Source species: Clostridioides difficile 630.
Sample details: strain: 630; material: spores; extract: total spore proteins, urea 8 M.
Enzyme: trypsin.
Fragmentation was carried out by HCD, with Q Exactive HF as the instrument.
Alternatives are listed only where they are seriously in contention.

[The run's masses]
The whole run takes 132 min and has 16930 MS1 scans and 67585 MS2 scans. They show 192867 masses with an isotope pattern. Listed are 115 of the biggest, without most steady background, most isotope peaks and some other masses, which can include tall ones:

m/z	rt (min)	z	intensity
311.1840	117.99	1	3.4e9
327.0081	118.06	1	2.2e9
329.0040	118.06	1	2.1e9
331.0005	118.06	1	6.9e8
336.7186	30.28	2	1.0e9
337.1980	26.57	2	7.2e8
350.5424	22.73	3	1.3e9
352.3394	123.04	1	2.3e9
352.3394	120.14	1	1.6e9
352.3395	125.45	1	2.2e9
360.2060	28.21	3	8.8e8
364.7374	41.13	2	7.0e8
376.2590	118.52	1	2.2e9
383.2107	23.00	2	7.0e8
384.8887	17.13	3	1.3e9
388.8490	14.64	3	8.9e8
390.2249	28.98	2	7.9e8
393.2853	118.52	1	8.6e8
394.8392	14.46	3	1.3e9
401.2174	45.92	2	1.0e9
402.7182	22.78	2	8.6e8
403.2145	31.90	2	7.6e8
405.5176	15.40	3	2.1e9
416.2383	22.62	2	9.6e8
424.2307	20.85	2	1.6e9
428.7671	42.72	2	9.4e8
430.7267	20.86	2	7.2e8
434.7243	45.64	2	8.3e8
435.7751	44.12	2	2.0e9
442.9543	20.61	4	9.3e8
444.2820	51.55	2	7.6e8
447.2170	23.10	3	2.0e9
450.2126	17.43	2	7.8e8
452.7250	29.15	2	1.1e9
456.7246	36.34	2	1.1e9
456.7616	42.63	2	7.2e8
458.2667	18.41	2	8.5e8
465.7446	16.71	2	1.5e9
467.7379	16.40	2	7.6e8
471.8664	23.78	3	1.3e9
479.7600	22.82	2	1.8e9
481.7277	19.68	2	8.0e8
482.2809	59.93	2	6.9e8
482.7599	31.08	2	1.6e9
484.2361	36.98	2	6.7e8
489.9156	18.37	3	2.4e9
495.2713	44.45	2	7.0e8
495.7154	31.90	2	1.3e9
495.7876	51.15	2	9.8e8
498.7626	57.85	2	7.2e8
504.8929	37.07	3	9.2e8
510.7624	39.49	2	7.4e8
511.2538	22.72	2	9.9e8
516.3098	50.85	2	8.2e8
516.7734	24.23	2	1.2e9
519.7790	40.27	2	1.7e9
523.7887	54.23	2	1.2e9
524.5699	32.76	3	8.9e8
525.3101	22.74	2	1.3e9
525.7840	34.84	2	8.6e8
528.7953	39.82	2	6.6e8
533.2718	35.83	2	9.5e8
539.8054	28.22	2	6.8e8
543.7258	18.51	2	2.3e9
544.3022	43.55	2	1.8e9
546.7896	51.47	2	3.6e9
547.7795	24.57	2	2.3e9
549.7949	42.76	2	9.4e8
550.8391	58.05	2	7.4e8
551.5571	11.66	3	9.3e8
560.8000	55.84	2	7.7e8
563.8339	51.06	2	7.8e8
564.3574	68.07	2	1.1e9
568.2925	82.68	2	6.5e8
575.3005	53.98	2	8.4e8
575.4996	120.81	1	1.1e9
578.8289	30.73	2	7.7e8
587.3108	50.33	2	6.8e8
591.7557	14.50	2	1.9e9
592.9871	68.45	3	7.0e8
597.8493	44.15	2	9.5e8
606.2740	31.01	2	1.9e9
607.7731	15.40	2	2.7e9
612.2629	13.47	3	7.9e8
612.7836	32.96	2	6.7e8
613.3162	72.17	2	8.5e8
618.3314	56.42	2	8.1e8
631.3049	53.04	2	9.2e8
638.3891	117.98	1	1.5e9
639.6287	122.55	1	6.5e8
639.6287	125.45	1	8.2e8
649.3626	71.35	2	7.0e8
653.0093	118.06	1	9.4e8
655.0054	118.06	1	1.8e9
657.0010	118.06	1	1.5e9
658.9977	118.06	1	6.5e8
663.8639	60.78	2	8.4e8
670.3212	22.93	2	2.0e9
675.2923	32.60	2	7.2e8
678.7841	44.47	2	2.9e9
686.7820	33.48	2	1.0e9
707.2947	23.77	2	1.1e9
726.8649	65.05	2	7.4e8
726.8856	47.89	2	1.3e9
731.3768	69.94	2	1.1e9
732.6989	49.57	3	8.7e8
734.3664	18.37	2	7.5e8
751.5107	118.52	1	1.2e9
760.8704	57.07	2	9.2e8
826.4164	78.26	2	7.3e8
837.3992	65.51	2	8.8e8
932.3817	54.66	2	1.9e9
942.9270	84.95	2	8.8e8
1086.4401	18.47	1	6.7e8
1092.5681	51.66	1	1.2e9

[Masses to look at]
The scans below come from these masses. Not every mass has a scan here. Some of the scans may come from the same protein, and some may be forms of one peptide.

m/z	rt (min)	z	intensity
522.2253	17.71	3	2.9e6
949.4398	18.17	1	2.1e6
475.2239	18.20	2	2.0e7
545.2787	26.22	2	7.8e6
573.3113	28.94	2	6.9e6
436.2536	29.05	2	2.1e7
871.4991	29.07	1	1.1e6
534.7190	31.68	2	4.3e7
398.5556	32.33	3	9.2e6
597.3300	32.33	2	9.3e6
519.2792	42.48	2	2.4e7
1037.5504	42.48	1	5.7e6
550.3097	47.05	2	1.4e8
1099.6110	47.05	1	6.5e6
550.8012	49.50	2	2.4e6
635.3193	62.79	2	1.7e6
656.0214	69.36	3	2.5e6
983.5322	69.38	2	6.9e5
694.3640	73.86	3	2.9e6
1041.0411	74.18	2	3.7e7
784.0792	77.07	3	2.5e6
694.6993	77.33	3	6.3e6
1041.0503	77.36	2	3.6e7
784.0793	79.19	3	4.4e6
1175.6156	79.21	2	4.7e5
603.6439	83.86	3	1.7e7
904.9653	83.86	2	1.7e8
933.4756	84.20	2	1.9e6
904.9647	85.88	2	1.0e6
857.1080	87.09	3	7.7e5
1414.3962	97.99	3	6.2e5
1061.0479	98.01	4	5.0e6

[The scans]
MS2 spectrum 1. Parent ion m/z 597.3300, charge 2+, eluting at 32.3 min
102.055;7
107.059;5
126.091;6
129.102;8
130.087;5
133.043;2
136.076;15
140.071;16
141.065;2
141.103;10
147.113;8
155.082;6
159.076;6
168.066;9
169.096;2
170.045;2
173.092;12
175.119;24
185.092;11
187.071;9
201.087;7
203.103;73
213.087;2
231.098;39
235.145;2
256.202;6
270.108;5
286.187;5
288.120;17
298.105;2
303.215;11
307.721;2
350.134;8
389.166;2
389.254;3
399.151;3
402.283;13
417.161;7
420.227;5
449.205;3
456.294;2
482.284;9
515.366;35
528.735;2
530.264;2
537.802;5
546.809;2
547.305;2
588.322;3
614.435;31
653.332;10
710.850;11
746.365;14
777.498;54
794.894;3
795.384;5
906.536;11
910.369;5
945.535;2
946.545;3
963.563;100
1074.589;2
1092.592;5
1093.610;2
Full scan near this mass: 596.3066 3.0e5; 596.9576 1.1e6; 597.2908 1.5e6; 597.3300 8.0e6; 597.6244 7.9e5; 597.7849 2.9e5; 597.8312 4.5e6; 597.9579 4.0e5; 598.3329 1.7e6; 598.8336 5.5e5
Best hit: TEGEYVLVKR (near certain)
From: Electron transfer flavoprotein small subunit (etfB3, Q18AQ6)
Identified fragments:
  102.055 imm E
  136.076 imm Y
  159.076 internal-EG-CO
  175.119 y1
  187.071 internal-EG
  203.103 a2
  213.087 b2-H2O
  231.098 b2
  270.108 b3-H2O
  286.187 y2-NH3
  288.120 b3
  303.215 y2
  307.721 y5++
  350.134 internal-GEY
  389.166 a4
  389.254 y6++
  399.151 b4-H2O
  402.283 y3
  417.161 b4
  449.205 internal-GEYV
  482.284 y8++
  515.366 y4
  537.802 y9-H2O++
  546.809 y9++
  547.305 y9++ isotope
  588.322 precursor-H2O++
  614.435 y5
  777.498 y6
  906.536 y7
  946.545 y8-NH3
  963.563 y8
  1074.589 y9-H2O

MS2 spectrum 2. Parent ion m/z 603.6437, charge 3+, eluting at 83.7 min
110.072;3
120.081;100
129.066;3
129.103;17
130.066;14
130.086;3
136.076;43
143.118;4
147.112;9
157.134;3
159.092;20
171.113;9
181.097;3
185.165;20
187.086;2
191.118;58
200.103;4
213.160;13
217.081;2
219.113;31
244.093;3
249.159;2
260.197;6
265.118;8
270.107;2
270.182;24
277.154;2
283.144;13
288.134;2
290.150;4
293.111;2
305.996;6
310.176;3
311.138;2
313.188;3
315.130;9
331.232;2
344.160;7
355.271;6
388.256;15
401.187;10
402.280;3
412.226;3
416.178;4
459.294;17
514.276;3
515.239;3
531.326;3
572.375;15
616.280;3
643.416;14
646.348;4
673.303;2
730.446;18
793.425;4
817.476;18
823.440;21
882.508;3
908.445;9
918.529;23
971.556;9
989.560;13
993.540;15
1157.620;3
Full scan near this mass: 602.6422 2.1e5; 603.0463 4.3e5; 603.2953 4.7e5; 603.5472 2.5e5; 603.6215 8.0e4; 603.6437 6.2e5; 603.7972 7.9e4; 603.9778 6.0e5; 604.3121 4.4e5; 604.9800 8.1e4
Best hit: AFAGADTWATSSALAGALK (near certain)
From: Electron transfer flavoprotein small subunit (etfB3, Q18AQ6)
Identified fragments:
  120.081 imm F
  129.066 internal-AG
  129.103 y1-H2O
  130.086 y1-NH3
  147.112 y1
  159.092 imm W
  191.118 a2
  200.103 internal-AGA
  217.081 internal-DT
  219.113 b2
  244.093 internal-GAD
  260.197 y2
  288.134 internal-TW
  290.150 b3
  313.188 internal-ALAG
  315.130 internal-AGAD
  331.232 y3
  388.256 y4
  459.294 y5
  572.375 y6
  616.280 b7-H2O
  643.416 y7
  730.446 y8
  817.476 y9
  918.529 y10
  971.556 y11-H2O
  989.560 y11
  1157.620 y12-H2O

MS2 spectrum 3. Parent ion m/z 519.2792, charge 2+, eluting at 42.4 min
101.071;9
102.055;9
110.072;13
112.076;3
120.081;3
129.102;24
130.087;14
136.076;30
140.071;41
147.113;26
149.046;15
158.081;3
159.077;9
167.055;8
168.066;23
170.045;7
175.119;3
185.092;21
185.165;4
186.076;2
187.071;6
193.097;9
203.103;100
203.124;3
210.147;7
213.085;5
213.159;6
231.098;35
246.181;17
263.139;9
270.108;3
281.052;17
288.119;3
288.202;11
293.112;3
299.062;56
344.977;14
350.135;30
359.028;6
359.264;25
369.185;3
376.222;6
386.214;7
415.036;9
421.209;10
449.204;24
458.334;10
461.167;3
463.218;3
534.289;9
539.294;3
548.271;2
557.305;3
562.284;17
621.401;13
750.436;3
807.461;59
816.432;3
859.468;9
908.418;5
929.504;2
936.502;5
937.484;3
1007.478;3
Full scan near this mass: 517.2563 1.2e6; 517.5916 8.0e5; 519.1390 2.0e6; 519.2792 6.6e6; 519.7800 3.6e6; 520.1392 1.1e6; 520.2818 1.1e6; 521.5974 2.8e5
Against scan 1, this peptide measures about 156.10 Da lighter. Recurring here: that scan's b2 and b3. Moved by the same mass: scan 1's y2 to 147.113 (y1 here), y3 to 246.181 (y2 here), y4 to 359.264 (y3 here), y5 to 458.334 (y4 here), y6 to 621.401 (y5 here).
Best hit: TEGEYVLVK (near certain)
From: Electron transfer flavoprotein small subunit (etfB3, Q18AQ6)
Identified fragments:
  102.055 imm E
  129.102 y1-H2O
  130.087 y1-NH3
  136.076 imm Y
  147.113 y1
  159.077 internal-EG-CO
  185.165 internal-VL-CO
  187.071 internal-EG
  203.103 a2
  213.085 b2-H2O
  213.159 internal-VL
  231.098 b2
  246.181 y2
  263.139 internal-YV
  270.108 b3-H2O
  288.119 b3
  293.112 internal-EY
  350.135 internal-GEY
  359.264 y3
  376.222 internal-YVL
  449.204 internal-GEYV
  458.334 y4
  621.401 y5
  750.436 y6
  807.461 y7
  936.502 y8

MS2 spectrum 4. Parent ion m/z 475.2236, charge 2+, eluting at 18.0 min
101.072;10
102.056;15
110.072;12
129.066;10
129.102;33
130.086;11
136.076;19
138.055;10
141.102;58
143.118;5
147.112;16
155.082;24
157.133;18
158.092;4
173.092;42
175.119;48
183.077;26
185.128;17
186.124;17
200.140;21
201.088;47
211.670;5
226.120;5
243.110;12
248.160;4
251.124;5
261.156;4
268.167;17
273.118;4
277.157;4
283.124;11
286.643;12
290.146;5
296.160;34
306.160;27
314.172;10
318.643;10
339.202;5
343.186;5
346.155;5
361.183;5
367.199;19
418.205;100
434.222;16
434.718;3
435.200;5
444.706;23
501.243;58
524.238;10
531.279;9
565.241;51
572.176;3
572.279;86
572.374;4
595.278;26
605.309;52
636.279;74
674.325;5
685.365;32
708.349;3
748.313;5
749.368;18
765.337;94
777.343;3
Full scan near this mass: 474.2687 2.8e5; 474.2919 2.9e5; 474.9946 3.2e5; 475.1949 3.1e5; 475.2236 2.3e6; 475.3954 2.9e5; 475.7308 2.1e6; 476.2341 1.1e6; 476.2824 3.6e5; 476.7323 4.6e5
Best hit: EALAM(+15.99)GADR (near certain)
From: Electron transfer flavoprotein small subunit (etfB3, Q18AQ6)
Identified fragments:
  102.056 a1
  158.092 y1-NH3
  173.092 a2
  175.119 y1
  183.077 b2-H2O
  201.088 b2
  251.124 y5-CH4SO++
  273.118 y2-NH3
  283.124 y5++
  286.643 y6-CH4SO++
  290.146 y2
  296.160 b3-H2O
  314.172 b3
  318.643 y6++
  361.183 y3
  367.199 b4-H2O
  418.205 y4
  501.243 y5-CH4SO
  565.241 y5
  572.279 y6-CH4SO
  636.279 y6
  685.365 y7-CH4SO
  749.368 y7

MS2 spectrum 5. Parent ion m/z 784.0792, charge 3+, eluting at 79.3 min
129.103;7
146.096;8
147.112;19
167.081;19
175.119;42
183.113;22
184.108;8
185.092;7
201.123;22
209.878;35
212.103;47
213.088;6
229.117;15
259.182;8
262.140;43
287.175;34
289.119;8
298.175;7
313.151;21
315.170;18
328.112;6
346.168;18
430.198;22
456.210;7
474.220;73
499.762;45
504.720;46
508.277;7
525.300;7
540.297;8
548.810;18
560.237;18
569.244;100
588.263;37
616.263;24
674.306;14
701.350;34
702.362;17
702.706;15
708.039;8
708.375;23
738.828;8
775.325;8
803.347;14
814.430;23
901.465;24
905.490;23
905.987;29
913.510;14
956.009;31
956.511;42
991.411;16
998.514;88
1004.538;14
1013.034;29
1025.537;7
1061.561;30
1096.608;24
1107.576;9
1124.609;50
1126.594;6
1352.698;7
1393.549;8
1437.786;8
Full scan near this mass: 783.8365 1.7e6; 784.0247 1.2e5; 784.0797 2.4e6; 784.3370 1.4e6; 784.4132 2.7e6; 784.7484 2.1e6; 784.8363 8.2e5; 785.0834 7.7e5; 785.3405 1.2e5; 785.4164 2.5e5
Best hit: LDPNTGTLIRDGVPSIINPDDK (near certain)
From: Electron transfer flavoprotein small subunit (etfB3, Q18AQ6)
Identified fragments:
  129.103 y1-H2O
  147.112 y1
  201.123 a2
  229.117 b2
  262.140 y2
  298.175 a3
  313.151 internal-PNT
  328.112 internal-PDD
  456.210 y4-H2O
  474.220 y4
  499.762 y9++
  525.300 internal-PSIIN
  588.263 y5
  701.350 y6
  708.039 y20+++
  814.430 y7
  901.465 y8
  905.490 y17++
  905.987 y17++ isotope
  956.009 y18++
  956.511 y18++ isotope
  998.514 y9
  1013.034 y19++
  1061.561 y20++

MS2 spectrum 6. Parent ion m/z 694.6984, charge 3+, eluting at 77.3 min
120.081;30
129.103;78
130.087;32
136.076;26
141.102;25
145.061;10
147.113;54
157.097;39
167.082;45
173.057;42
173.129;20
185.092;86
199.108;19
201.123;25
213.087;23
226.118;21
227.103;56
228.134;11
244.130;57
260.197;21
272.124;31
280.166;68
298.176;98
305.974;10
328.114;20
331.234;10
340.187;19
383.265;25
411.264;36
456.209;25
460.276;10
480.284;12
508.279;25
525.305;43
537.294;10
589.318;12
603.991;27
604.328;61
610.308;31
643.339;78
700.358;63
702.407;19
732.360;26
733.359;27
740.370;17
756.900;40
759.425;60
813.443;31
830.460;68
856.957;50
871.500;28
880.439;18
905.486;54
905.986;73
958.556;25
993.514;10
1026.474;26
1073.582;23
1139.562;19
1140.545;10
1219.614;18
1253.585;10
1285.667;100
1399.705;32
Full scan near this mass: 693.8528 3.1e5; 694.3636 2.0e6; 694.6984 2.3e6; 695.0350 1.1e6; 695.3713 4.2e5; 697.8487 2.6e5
Best hit: DGVPSIINPDDKAGLEEAIK picked at isotope +1 (near certain)
From: Electron transfer flavoprotein small subunit (etfB3, Q18AQ6)
Identified fragments:
  129.103 y1-H2O
  130.087 y1-NH3
  145.061 a2
  147.113 y1
  157.097 internal-GV
  167.082 internal-PS-H2O
  173.057 b2
  173.129 internal-SI-CO
  185.092 internal-PS
  201.123 internal-SI
  213.087 internal-PD
  228.134 internal-IN
  244.130 a3
  260.197 y2
  272.124 b3
  280.166 internal-PSI-H2O
  298.176 internal-PSI
  328.114 internal-PDD
  331.234 y3
  411.264 internal-PSII
  456.209 b5
  460.276 y4
  525.305 internal-PSIIN
  537.294 y10++
  589.318 y5
  603.991 y17+++
  604.328 y17+++ isotope
  643.339 y12++
  700.358 y13++
  702.407 y6
  756.900 y14++
  759.425 y7
  813.443 y15++
  830.460 y8
  856.957 y16++
  905.486 y17++
  905.986 y17++ isotope
  958.556 y9
  1073.582 y10
  1285.667 y12
  1399.705 y13

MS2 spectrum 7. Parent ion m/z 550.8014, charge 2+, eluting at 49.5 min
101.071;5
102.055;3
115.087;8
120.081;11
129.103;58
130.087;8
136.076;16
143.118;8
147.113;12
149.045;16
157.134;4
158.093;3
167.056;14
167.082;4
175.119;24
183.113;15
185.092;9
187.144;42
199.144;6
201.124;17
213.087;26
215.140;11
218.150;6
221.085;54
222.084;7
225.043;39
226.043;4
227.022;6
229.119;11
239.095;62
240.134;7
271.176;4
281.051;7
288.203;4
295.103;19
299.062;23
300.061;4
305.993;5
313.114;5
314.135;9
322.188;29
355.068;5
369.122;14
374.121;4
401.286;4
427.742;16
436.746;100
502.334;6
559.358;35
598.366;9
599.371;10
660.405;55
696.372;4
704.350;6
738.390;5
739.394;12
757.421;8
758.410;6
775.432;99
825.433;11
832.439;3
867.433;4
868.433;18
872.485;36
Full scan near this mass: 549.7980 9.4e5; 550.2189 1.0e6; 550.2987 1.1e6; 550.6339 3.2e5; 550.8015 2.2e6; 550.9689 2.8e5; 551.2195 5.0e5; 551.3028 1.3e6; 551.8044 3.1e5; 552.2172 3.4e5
Best hit: LDPN(+0.98)TGTLIR (near certain)
From: Electron transfer flavoprotein small subunit (etfB3, Q18AQ6)
Identified fragments:
  158.093 y1-NH3
  175.119 y1
  185.092 internal-DP-CO
  187.144 internal-TL-CO
  201.124 a2
  213.087 internal-DP
  215.140 internal-TL
  229.119 b2
  271.176 y2-NH3
  288.203 y2
  314.135 internal-PN(+0.98)T
  401.286 y3
  427.742 y8-H2O++
  436.746 y8++
  502.334 y4
  559.358 y5
  660.405 y6
  757.421 y7-H2O
  758.410 y7-NH3
  775.432 y7
  872.485 y8

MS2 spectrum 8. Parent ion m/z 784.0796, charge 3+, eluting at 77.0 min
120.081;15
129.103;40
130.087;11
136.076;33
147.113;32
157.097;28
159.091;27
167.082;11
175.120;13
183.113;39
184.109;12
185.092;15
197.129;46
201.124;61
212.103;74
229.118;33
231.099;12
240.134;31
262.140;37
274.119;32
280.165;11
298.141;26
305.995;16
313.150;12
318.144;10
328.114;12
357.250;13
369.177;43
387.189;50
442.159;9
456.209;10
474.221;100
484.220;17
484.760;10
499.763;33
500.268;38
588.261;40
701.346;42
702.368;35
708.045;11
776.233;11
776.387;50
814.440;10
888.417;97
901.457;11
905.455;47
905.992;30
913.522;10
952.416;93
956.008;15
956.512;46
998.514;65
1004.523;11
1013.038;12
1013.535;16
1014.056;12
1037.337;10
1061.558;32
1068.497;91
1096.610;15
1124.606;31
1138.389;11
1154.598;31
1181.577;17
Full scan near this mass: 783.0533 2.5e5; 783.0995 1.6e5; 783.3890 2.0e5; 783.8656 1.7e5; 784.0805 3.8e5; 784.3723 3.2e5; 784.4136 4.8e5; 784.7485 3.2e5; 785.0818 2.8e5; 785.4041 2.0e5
The same precursor as scan 5, but 2 min earlier. Recurring here: that scan's y7, y8, y9, y9++, y18++, y19++, y20++ and y20+++.
Best hit: LDPNTGTLIRDGVPSIINPDDK (near certain)
From: Electron transfer flavoprotein small subunit (etfB3, Q18AQ6)
Identified fragments:
  129.103 y1-H2O
  130.087 y1-NH3
  147.113 y1
  201.124 a2
  229.118 b2
  262.140 y2
  313.150 internal-PNT
  328.114 internal-PDD
  369.177 internal-DGVP
  442.159 internal-NPDD
  456.209 y4-H2O
  474.221 y4
  499.763 y9++
  500.268 y9++ isotope
  588.261 y5
  701.346 y6
  708.045 y20+++
  814.440 y7
  901.457 y8
  956.008 y18++
  998.514 y9
  1004.523 y19-NH3++
  1013.038 y19++
  1013.535 y19++ isotope
  1061.558 y20++
  1154.598 y11

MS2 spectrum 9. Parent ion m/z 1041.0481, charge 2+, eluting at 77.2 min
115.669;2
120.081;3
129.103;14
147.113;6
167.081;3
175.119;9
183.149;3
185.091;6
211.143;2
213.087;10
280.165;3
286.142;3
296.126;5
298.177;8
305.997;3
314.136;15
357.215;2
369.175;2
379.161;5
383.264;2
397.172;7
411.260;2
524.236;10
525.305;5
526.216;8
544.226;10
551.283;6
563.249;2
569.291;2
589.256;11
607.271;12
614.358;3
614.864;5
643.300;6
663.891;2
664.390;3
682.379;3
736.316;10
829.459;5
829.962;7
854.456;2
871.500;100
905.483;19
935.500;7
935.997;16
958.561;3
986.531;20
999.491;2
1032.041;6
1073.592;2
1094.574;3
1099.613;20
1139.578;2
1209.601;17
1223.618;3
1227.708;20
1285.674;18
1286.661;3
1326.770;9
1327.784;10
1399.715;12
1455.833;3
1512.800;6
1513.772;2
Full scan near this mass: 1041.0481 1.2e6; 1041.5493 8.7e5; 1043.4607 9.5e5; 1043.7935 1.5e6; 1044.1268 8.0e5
Best hit: DGVPSIINPDDKAGLEEAIK (very likely)
From: Electron transfer flavoprotein small subunit (etfB3, Q18AQ6)
Identified fragments:
  129.103 y1-H2O
  147.113 y1
  369.175 b4
  551.283 b6-H2O
  569.291 b6
  682.379 b7
  905.483 y17++
  958.561 y9
  1032.041 precursor-H2O++
  1073.592 y10
  1285.674 y12
  1399.715 y13
  1512.800 y14

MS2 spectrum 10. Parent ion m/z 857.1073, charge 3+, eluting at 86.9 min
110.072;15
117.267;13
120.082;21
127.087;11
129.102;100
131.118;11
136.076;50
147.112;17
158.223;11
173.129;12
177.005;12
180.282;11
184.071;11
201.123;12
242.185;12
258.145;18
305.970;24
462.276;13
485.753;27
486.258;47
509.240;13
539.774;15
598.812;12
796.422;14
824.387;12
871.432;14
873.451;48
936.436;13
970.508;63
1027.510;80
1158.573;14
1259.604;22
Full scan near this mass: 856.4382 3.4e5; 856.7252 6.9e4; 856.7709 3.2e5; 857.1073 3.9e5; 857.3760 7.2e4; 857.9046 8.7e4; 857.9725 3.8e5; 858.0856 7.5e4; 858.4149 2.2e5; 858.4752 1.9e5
Best hit: LKEEMGAHVTVITMGPPQADMALK picked at isotope +2 (very likely)
From: Electron transfer flavoprotein small subunit (etfB3, Q18AQ6)
Identified fragments:
  110.072 imm H
  129.102 y1-H2O
  147.112 y1
  173.129 internal-VT-CO
  201.123 internal-VT
  242.185 b2
  258.145 internal-KE
  462.276 y4
  485.753 y9++
  486.258 y9++ isotope
  539.774 b10-H2O++
  873.451 y8
  970.508 y9
  1027.510 y10
  1158.573 y11
  1259.604 y12

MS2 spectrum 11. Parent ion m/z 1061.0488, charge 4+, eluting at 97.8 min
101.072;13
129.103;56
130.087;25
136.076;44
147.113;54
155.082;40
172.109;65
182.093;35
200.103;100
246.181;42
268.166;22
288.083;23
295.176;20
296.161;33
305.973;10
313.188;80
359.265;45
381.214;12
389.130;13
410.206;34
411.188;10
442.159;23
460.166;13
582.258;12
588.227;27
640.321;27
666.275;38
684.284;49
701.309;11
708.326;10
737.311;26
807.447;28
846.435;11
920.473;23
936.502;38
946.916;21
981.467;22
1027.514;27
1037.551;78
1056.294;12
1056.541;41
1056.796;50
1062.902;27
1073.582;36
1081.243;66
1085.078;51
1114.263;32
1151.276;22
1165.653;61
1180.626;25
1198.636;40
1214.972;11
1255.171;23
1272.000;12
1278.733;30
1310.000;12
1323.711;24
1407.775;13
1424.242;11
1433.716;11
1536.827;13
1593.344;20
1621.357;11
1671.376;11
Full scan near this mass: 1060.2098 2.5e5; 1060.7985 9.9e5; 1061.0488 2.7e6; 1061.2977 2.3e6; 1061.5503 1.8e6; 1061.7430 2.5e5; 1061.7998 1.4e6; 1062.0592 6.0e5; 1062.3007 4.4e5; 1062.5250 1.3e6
Best hit: QAIDGDTAQVGPQIAEHLNLPSITYAEEIKTEGEYVLVK picked at isotope +1 (near certain)
From: Electron transfer flavoprotein small subunit (etfB3, Q18AQ6)
Identified fragments:
  101.072 a1
  129.103 y1-H2O
  130.087 y1-NH3
  136.076 imm Y
  147.113 y1
  155.082 internal-GP
  172.109 a2
  182.093 b2-H2O
  200.103 b2
  246.181 y2
  288.083 internal-DGD
  295.176 b3-H2O
  296.161 b3-NH3
  313.188 b3
  359.265 y3
  389.130 internal-DGDT
  410.206 b4-H2O
  411.188 b4-NH3
  582.258 b6-H2O
  684.284 b7-NH3
  701.309 b7
  936.502 y8
  981.467 b10-H2O
  1027.514 b20-H2O++
  1037.551 y9
  1056.294 precursor-H2O++++
  1056.541 precursor-NH3++++
  1056.796 precursor-NH3++++ isotope
  1081.243 y29+++
  1085.078 y19++
  1114.263 y30+++
  1165.653 y10
  1180.626 y32+++
  1198.636 y21++
  1255.171 y22++
  1278.733 y11
  1310.000 y36+++
  1323.711 y23++
  1407.775 y12
  1536.827 y13
  1621.357 y29++

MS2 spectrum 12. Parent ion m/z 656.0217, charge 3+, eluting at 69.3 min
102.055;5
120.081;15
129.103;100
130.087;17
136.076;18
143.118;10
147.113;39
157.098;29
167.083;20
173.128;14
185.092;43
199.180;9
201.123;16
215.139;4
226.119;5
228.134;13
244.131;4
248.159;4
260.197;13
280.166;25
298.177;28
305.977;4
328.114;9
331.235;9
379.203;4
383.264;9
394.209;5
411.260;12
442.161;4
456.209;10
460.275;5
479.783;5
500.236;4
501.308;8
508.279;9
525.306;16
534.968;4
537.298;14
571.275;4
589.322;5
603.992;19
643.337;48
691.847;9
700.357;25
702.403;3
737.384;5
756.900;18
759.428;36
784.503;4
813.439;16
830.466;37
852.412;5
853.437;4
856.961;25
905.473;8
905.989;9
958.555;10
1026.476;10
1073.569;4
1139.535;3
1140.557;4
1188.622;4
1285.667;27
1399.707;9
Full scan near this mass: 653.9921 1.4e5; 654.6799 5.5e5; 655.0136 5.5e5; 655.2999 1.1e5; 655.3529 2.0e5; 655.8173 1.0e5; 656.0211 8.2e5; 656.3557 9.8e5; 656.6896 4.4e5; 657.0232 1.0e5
Compared with scan 9, this peptide measures about 115.04 Da lighter. Shared peaks include scan 9's y1, y9, y10, y12, y13 and y17++.
Best hit: GVPSIINPDDKAGLEEAIK (near certain)
From: Electron transfer flavoprotein small subunit (etfB3, Q18AQ6)
Identified fragments:
  102.055 imm E
  129.103 a2
  130.087 y1-NH3
  147.113 y1
  157.098 b2
  167.083 internal-PS-H2O
  173.128 internal-SI-CO
  185.092 internal-PS
  201.123 internal-SI
  228.134 internal-IN
  244.131 internal-DK
  260.197 y2
  280.166 internal-PSI-H2O
  298.177 internal-PSI
  328.114 internal-PDD
  331.235 y3
  411.260 internal-PSII
  442.161 internal-NPDD
  456.209 internal-PDDK
  460.275 y4
  479.783 y9++
  525.306 internal-PSIIN
  537.298 y10++
  589.322 y5
  603.992 y17+++
  643.337 y12++
  691.847 y13-NH3++
  700.357 y13++
  702.403 y6
  756.900 y14++
  759.428 y7
  813.439 y15++
  830.466 y8
  856.961 y16++
  905.473 y17++
  958.555 y9
  1073.569 y10
  1188.622 y11
  1285.667 y12
  1399.707 y13

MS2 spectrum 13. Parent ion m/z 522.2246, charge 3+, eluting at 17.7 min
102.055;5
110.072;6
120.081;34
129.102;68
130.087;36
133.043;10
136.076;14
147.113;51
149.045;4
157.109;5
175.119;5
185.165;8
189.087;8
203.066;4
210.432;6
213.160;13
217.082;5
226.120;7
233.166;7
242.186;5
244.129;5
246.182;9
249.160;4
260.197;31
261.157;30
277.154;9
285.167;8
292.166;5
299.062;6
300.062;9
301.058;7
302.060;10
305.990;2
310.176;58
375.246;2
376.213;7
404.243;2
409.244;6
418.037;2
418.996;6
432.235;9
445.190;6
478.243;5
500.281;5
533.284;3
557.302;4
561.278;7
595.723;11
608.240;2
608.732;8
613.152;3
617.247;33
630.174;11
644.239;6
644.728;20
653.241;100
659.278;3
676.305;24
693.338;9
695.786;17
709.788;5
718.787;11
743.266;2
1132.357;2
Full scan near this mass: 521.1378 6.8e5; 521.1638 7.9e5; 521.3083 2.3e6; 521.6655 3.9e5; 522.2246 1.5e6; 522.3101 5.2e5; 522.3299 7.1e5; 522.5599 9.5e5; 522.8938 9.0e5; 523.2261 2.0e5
Best hit: RQFEDC(+57.02)C(+57.02)H(+57.02)DLK (likely)
From: Electron transfer flavoprotein small subunit (etfB3, Q18AQ6), if the peptide is right
Identified fragments:
  102.055 imm E
  110.072 imm H
  120.081 imm F
  129.102 y1-H2O
  130.087 y1-NH3
  133.043 imm C(cam)
  147.113 y1
  242.186 y2-H2O
  260.197 y2
  285.167 b2
  404.243 a3
  432.235 b3
  445.190 y6++
  533.284 a4
  561.278 b4
  595.723 b8++
  630.174 internal-DC(+57.02)C(+57.02)H(+57.02)
  644.239 b9-H2O++
  644.728 b9-NH3++
  653.241 b9++
  659.278 b5-NH3
  676.305 b5
  695.786 y10-H2O++
  709.788 b10++

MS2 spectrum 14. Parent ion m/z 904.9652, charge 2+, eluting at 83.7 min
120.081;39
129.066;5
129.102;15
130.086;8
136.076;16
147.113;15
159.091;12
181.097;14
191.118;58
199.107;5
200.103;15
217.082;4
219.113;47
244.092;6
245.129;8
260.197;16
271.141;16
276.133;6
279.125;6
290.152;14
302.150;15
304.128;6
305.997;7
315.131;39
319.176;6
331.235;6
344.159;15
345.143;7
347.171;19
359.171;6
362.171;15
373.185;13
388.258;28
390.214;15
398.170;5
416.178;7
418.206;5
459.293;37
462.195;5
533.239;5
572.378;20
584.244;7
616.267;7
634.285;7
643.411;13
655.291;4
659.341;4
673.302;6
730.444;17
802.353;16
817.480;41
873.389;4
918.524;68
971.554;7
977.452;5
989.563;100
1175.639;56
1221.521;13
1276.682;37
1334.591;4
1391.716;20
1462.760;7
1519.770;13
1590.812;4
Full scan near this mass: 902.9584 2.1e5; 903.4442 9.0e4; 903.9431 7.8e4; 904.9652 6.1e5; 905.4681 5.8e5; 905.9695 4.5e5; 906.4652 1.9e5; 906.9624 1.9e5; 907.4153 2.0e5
The same neutral mass as scan 2, at another charge and at about the same time. Recurring here: that scan's y4, y5, y6, y7, y8, y9, y10 and y11.
Best hit: AFAGADTWATSSALAGALK (near certain)
From: Electron transfer flavoprotein small subunit (etfB3, Q18AQ6)
Identified fragments:
  120.081 imm F
  129.066 internal-AG
  129.102 y1-H2O
  130.086 y1-NH3
  147.113 y1
  159.091 imm W
  191.118 a2
  200.103 internal-AGA
  217.082 internal-DT
  219.113 b2
  244.092 internal-GAD
  260.197 y2
  276.133 internal-FAG
  290.152 b3
  315.131 internal-AGAD
  319.176 a4
  331.235 y3
  345.143 internal-GADT
  347.171 b4
  359.171 internal-TWA
  388.258 y4
  390.214 a5
  418.206 b5
  459.293 y5
  533.239 b6
  572.378 y6
  616.267 b7-H2O
  634.285 b7
  643.411 y7
  730.444 y8
  802.353 b8-H2O
  817.480 y9
  873.389 b9-H2O
  918.524 y10
  971.554 y11-H2O
  989.563 y11
  1175.639 y12
  1276.682 y13
  1391.716 y14
  1462.760 y15
  1519.770 y16
  1590.812 y17

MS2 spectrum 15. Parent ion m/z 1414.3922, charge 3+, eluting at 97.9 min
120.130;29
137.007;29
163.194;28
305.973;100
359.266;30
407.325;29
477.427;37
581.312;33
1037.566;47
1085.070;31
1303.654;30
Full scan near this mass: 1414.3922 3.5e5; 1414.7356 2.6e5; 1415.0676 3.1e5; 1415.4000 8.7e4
Best hit: QAIDGDTAQVGPQIAEHLNLPSITYAEEIKTEGEYVLVK picked at isotope +1 (toss-up); alternatively QAIDGDTAQVGPQIAEHLN(+0.98)LPSITYAEEIKTEGEYVLVK (long shot)
From: Electron transfer flavoprotein small subunit (etfB3, Q18AQ6), if the peptide is right
Identified fragments (top candidate):
  359.266 y3
  1037.566 y9
  1085.070 b21++

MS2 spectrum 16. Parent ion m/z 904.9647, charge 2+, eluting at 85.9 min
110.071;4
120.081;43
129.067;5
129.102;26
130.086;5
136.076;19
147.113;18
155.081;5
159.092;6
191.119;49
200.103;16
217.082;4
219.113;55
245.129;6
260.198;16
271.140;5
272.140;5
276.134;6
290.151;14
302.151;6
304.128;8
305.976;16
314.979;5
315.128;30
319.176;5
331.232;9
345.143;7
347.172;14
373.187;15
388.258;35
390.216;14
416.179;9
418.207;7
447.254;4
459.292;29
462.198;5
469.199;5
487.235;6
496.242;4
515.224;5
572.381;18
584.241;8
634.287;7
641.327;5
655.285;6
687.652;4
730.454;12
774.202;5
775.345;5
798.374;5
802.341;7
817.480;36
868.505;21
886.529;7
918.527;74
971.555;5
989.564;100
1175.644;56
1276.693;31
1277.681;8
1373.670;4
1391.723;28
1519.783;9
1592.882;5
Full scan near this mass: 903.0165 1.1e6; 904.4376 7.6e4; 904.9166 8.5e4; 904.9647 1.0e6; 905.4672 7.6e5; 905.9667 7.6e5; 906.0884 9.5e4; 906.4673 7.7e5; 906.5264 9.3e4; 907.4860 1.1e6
Same precursor as scan 14, but 2 min later. Shared peaks include scan 14's y8, y9, y10, y11, y12, y13, y14 and y16.
Best hit: AFAGADTWATSSALAGALK (near certain)
From: Electron transfer flavoprotein small subunit (etfB3, Q18AQ6)
Identified fragments:
  120.081 imm F
  129.067 internal-AG
  129.102 y1-H2O
  130.086 y1-NH3
  147.113 y1
  159.092 imm W
  191.119 a2
  200.103 internal-AGA
  217.082 internal-DT
  219.113 b2
  260.198 y2
  272.140 b3-H2O
  276.134 internal-FAG
  290.151 b3
  315.128 internal-AGAD
  319.176 a4
  331.232 y3
  345.143 internal-GADT
  347.172 b4
  388.258 y4
  390.216 a5
  418.207 b5
  459.292 y5
  515.224 b6-H2O
  572.381 y6
  634.287 b7
  730.454 y8
  817.480 y9
  918.527 y10
  971.555 y11-H2O
  989.564 y11
  1175.644 y12
  1276.693 y13
  1391.723 y14
  1519.783 y16

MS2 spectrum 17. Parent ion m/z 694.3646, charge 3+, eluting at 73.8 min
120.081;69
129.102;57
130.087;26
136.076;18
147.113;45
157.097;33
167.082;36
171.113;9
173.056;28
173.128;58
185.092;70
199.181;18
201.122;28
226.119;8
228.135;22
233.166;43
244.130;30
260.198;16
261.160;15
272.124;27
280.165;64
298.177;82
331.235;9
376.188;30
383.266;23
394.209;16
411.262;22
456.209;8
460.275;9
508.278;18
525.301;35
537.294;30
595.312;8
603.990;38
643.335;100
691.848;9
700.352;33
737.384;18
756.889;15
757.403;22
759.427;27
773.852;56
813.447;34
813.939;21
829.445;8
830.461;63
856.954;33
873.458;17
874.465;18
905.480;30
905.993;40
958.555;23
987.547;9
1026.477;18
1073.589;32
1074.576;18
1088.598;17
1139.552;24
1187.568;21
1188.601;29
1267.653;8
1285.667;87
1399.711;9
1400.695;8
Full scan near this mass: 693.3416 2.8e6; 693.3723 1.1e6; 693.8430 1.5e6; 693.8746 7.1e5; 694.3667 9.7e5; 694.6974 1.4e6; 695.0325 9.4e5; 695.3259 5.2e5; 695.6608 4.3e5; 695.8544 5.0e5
The same neutral mass as scan 9, in a different charge state, but 3 min earlier. Recurring here: scan 9's y1, y9, y10, y12, y13 and y17++.
Best hit: DGVPSIINPDDKAGLEEAIK (near certain)
From: Electron transfer flavoprotein small subunit (etfB3, Q18AQ6)
Identified fragments:
  129.102 y1-H2O
  130.087 y1-NH3
  147.113 y1
  157.097 internal-GV
  167.082 internal-PS-H2O
  171.113 internal-GL
  173.056 b2
  173.128 internal-SI-CO
  185.092 internal-PS
  201.122 internal-SI
  228.135 internal-IN
  244.130 a3
  260.198 y2
  272.124 b3
  280.165 internal-PSI-H2O
  298.177 internal-PSI
  331.235 y3
  411.262 internal-PSII
  456.209 b5
  460.275 y4
  525.301 internal-PSIIN
  537.294 y10++
  603.990 y17+++
  643.335 y12++
  691.848 y13-NH3++
  700.352 y13++
  756.889 y14++
  759.427 y7
  813.447 y15++
  830.461 y8
  856.954 y16++
  905.480 y17++
  958.555 y9
  1073.589 y10
  1188.601 y11
  1267.653 y12-H2O
  1285.667 y12
  1399.711 y13

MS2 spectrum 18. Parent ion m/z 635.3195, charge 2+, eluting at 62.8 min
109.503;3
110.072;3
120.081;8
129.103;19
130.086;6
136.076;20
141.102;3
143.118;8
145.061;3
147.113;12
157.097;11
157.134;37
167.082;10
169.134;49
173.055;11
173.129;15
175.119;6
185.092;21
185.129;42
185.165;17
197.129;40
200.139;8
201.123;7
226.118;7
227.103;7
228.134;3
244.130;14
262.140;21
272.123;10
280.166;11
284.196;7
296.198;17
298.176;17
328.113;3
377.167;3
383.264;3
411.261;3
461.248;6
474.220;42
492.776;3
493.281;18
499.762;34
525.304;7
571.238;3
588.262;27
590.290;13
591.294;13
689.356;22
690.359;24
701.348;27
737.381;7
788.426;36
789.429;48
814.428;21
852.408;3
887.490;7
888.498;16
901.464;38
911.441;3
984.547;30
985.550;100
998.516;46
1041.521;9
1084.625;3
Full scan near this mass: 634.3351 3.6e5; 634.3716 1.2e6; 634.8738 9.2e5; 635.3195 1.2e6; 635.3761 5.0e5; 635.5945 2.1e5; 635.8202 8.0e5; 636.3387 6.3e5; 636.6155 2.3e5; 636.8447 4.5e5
Compared with scan 17, the neutral mass is about 811.45 Da lighter. Recurring here: that scan's b2, b3 and y1. Moved by the same mass, divided by the ion's charge: that scan's y10 to 262.140 (y2 here), y12 to 474.220 (y4 here), y13 to 588.262 (y5 here), y17++ to 499.762 (y9++ here).
Best hit: DGVPSIINPDDK (near certain)
From: Electron transfer flavoprotein small subunit (etfB3, Q18AQ6)
Identified fragments:
  129.103 y1-H2O
  130.086 y1-NH3
  145.061 a2
  147.113 y1
  173.055 b2
  244.130 a3
  262.140 y2
  272.123 b3
  280.166 internal-PSI-H2O
  298.176 internal-PSI
  328.113 internal-PDD
  377.167 y3
  411.261 internal-PSII
  474.220 y4
  499.762 y9++
  525.304 internal-PSIIN
  571.238 y5-NH3
  588.262 y5
  701.348 y6
  814.428 y7
  901.464 y8
  998.516 y9
Another precursor seems to contribute: ALVPVVVEQTGR/2 at m/z 634.37, with y1 175.119, b2 185.129, b3 284.196, y4 461.248, y5 590.290, y6 689.356, y7 788.426, y8 887.490, y9 984.547

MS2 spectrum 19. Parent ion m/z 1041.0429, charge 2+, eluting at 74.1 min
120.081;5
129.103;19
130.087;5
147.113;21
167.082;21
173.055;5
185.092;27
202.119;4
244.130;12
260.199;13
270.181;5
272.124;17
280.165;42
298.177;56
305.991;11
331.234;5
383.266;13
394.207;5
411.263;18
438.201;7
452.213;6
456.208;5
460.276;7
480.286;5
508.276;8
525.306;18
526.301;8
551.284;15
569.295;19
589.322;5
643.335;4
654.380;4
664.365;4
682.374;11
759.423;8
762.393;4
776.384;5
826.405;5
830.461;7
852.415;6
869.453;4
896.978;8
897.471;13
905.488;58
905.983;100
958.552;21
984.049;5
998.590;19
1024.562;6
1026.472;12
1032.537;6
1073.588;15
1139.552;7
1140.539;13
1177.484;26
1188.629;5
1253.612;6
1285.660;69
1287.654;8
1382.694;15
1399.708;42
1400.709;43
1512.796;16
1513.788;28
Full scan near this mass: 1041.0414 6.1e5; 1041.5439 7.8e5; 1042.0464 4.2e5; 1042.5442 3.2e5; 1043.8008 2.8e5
The same neutral mass as scan 17, in a different charge state and at about the same time. Shared peaks include scan 17's y7, y8, y9, y10, y12, y12++, y13 and y17++.
Best hit: DGVPSIINPDDKAGLEEAIK (near certain)
From: Electron transfer flavoprotein small subunit (etfB3, Q18AQ6)
Identified fragments:
  129.103 y1-H2O
  130.087 y1-NH3
  147.113 y1
  167.082 internal-PS-H2O
  173.055 b2
  185.092 internal-PS
  244.130 a3
  260.199 y2
  272.124 b3
  280.165 internal-PSI-H2O
  298.177 internal-PSI
  331.234 y3
  411.263 internal-PSII
  438.201 b5-H2O
  456.208 b5
  460.276 y4
  525.306 internal-PSIIN
  551.284 b6-H2O
  569.295 b6
  589.322 y5
  643.335 y12++
  654.380 a7
  664.365 b7-H2O
  682.374 b7
  759.423 y7
  830.461 y8
  896.978 y17-NH3++
  905.488 y17++
  905.983 y17++ isotope
  958.552 y9
  1032.537 precursor-NH3++
  1073.588 y10
  1188.629 y11
  1285.660 y12
  1382.694 y13-NH3
  1399.708 y13
  1400.709 y13 isotope
  1512.796 y14
  1513.788 y14 isotope

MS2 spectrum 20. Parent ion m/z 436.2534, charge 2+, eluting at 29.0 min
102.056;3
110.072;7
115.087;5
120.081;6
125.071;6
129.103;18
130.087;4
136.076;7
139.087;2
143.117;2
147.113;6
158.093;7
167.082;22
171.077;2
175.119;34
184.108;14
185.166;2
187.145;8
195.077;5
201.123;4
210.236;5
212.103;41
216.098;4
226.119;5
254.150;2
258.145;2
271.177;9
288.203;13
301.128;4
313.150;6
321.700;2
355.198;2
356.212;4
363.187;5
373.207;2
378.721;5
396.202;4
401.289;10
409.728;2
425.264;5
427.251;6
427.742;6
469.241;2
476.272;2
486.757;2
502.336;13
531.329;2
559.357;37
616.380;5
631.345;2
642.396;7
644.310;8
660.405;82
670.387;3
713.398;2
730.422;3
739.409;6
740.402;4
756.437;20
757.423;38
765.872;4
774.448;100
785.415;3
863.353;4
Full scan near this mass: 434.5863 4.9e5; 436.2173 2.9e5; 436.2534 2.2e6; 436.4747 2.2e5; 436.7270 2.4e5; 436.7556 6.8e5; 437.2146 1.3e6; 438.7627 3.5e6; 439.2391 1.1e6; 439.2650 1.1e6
Relative to scan 7, this peptide measures about 229.10 Da lighter. The peaks in common include that scan's y1, y2, y3, y4, y5 and y6.
Best hit: PNTGTLIR (near certain)
From: Electron transfer flavoprotein small subunit (etfB3, Q18AQ6)
Identified fragments:
  158.093 y1-NH3
  175.119 y1
  184.108 a2
  195.077 b2-NH3
  212.103 b2
  216.098 internal-NT
  271.177 y2-NH3
  288.203 y2
  313.150 b3
  321.700 y6-H2O++
  373.207 internal-TGTL
  378.721 y7-H2O++
  401.289 y3
  427.251 precursor-H2O++
  427.742 precursor-NH3++
  502.336 y4
  559.357 y5
  642.396 y6-H2O
  660.405 y6
  756.437 y7-H2O
  757.423 y7-NH3
  774.448 y7

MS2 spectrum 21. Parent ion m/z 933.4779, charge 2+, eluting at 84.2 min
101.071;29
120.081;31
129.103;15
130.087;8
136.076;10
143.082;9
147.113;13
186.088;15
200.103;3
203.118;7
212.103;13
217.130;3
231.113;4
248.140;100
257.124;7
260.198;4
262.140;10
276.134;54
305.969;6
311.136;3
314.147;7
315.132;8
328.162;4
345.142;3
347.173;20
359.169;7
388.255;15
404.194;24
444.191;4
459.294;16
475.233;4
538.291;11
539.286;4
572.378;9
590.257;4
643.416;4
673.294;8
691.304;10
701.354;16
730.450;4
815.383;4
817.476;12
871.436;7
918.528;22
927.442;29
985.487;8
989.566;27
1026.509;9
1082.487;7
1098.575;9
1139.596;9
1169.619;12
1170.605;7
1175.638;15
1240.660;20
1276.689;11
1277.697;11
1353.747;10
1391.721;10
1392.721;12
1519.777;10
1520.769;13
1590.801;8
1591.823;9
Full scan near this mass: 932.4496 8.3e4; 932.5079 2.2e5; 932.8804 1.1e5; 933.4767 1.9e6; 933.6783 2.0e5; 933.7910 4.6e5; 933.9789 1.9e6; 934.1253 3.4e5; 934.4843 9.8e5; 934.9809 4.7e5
Compared with scan 14, the neutral mass is about 57.03 Da heavier. Shared peaks include scan 14's y9, y10, y11, y12, y13, y14, y16 and y17. Shifted by that mass: that scan's b2 to 276.134, b3 to 347.173, b4 to 404.194, b5 to 475.233, b6 to 590.257.
Best hit: (+57.02)-AFAGADTWATSSALAGALK (likely)
From: Electron transfer flavoprotein small subunit (etfB3, Q18AQ6), if the peptide is right
Identified fragments:
  101.071 a1
  120.081 imm F
  129.103 y1-H2O
  130.087 y1-NH3
  147.113 y1
  200.103 internal-AGA
  248.140 a2
  260.198 y2
  276.134 b2
  315.132 internal-AGAD
  345.142 internal-GADT
  347.173 b3
  388.255 y4
  404.194 b4
  459.294 y5
  475.233 b5
  572.378 y6
  590.257 b6
  643.416 y7
  673.294 b7-H2O
  691.304 b7
  730.450 y8
  817.476 y9
  918.528 y10
  989.566 y11
  1175.638 y12
  1276.689 y13
  1277.697 y13 isotope
  1391.721 y14
  1392.721 y14 isotope
  1519.777 y16
  1520.769 y16 isotope
  1590.801 y17

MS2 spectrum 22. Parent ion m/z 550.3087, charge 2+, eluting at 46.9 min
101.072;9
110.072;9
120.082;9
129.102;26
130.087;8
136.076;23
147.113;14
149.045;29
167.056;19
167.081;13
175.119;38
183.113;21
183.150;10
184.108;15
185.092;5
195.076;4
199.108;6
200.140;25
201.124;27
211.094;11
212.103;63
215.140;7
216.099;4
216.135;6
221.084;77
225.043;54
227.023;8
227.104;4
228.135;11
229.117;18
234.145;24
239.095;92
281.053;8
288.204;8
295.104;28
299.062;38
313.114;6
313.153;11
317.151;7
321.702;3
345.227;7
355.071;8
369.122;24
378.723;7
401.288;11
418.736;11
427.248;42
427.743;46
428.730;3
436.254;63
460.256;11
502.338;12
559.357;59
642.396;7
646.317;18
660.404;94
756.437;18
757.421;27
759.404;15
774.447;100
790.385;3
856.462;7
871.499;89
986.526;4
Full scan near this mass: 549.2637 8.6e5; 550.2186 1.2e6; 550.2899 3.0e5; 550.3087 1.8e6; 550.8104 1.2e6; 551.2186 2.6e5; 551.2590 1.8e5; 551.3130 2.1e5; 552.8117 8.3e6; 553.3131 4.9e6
Compared with scan 7, this peptide measures about 0.99 Da lighter. Recurring here: that scan's b2, y1, y2, y3, y4, y5 and y6. Shifted by that mass, divided by the ion's charge: scan 7's y7 to 774.447, y8 to 871.499, y8++ to 436.254.
Best hit: LDPNTGTLIR (near certain)
From: Electron transfer flavoprotein small subunit (etfB3, Q18AQ6)
Identified fragments:
  175.119 y1
  184.108 internal-PN-CO
  201.124 a2
  212.103 internal-PN
  215.140 internal-TL
  216.099 internal-NT
  229.117 b2
  288.204 y2
  313.153 internal-PNT
  321.702 y6-H2O++
  378.723 y7-H2O++
  401.288 y3
  427.248 y8-H2O++
  427.743 y8-NH3++
  436.254 y8++
  502.338 y4
  559.357 y5
  642.396 y6-H2O
  660.404 y6
  756.437 y7-H2O
  757.421 y7-NH3
  774.447 y7
  871.499 y8
  986.526 y9

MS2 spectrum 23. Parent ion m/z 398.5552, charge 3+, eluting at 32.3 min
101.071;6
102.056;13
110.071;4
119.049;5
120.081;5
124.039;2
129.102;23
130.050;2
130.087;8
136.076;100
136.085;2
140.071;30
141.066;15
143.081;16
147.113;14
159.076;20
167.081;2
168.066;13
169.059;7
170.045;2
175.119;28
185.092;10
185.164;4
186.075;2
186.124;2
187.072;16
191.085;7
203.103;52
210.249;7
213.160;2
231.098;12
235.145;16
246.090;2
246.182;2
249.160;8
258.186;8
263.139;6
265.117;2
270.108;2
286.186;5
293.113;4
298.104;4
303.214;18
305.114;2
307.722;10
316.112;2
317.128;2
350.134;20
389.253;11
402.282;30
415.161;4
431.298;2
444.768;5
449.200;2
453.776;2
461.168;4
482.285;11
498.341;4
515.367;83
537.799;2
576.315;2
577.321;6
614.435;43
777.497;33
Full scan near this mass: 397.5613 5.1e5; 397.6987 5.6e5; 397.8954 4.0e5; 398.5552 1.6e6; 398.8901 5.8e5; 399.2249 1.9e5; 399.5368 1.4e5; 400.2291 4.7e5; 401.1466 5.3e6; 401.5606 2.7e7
The same neutral mass as scan 1, in a different charge state and at about the same time. Recurring here: that scan's y2, y3, y4, y5, y5++, y6, y6++ and y8++.
Best hit: TEGEYVLVKR (near certain)
From: Electron transfer flavoprotein small subunit (etfB3, Q18AQ6)
Identified fragments:
  102.056 imm E
  136.076 imm Y
  159.076 internal-EG-CO
  169.059 internal-EG-H2O
  175.119 y1
  185.164 internal-VL-CO
  187.072 internal-EG
  203.103 a2
  213.160 internal-VL
  231.098 b2
  235.145 internal-YV-CO
  258.186 y4++
  263.139 internal-YV
  265.117 internal-EY-CO
  270.108 b3-H2O
  286.186 y2-NH3
  293.113 internal-EY
  298.104 internal-EGE-H2O
  303.214 y2
  307.722 y5++
  316.112 internal-EGE
  350.134 internal-GEY
  389.253 y6++
  402.282 y3
  444.768 y7-H2O++
  449.200 internal-GEYV
  453.776 y7++
  482.285 y8++
  498.341 y4-NH3
  515.367 y4
  537.799 y9-H2O++
  614.435 y5
  777.497 y6

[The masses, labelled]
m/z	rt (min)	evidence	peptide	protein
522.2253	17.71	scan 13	RQFEDC(+57.02)C(+57.02)H(+57.02)DLK (uncertain)	etfB3, if the peptide is right
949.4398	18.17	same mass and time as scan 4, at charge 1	EALAM(+15.99)GADR	etfB3
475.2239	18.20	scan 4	EALAM(+15.99)GADR	etfB3
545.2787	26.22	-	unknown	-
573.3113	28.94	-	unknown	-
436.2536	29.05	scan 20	PNTGTLIR	etfB3
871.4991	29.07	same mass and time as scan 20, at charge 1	PNTGTLIR	etfB3
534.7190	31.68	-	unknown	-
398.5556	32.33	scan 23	TEGEYVLVKR	etfB3
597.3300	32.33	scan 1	TEGEYVLVKR	etfB3
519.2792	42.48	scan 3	TEGEYVLVK	etfB3
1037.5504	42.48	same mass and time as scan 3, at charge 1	TEGEYVLVK	etfB3
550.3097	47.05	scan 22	LDPNTGTLIR	etfB3
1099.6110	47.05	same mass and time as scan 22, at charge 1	LDPNTGTLIR	etfB3
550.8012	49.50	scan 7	LDPN(+0.98)TGTLIR	etfB3
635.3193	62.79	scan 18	DGVPSIINPDDK	etfB3
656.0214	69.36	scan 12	GVPSIINPDDKAGLEEAIK	etfB3
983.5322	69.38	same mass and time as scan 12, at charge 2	GVPSIINPDDKAGLEEAIK	etfB3
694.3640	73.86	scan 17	DGVPSIINPDDKAGLEEAIK	etfB3
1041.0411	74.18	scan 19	DGVPSIINPDDKAGLEEAIK	etfB3
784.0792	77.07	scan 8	LDPNTGTLIRDGVPSIINPDDK	etfB3
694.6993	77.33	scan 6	DGVPSIINPDDKAGLEEAIK picked at isotope +1	etfB3
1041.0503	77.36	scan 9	DGVPSIINPDDKAGLEEAIK	etfB3
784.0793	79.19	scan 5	LDPNTGTLIRDGVPSIINPDDK	etfB3
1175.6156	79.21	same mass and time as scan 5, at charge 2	LDPNTGTLIRDGVPSIINPDDK	etfB3
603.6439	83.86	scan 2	AFAGADTWATSSALAGALK	etfB3
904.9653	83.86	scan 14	AFAGADTWATSSALAGALK	etfB3
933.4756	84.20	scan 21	(+57.02)-AFAGADTWATSSALAGALK (uncertain)	etfB3, if the peptide is right
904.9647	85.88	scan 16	AFAGADTWATSSALAGALK	etfB3
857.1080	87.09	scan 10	LKEEMGAHVTVITMGPPQADMALK picked at isotope +2	etfB3
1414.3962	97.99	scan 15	QAIDGDTAQVGPQIAEHLNLPSITYAEEIKTEGEYVLVK picked at isotope +1 (only a guess)	etfB3, if the peptide is right
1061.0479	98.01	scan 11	QAIDGDTAQVGPQIAEHLNLPSITYAEEIKTEGEYVLVK picked at isotope +1	etfB3

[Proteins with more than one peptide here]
- Scans 1, 2, 3, 4, 5, 6, 7, 8, 9, 10, 11, 12, 14, 16, 17, 18, 19, 20, 22 and 23: 12 peptides of Electron transfer flavoprotein small subunit (etfB3, Q18AQ6). These scans cover residues 18-80, 88-106 and 118-157 of its 260 residues. Scans 13, 15 and 21 may belong here too.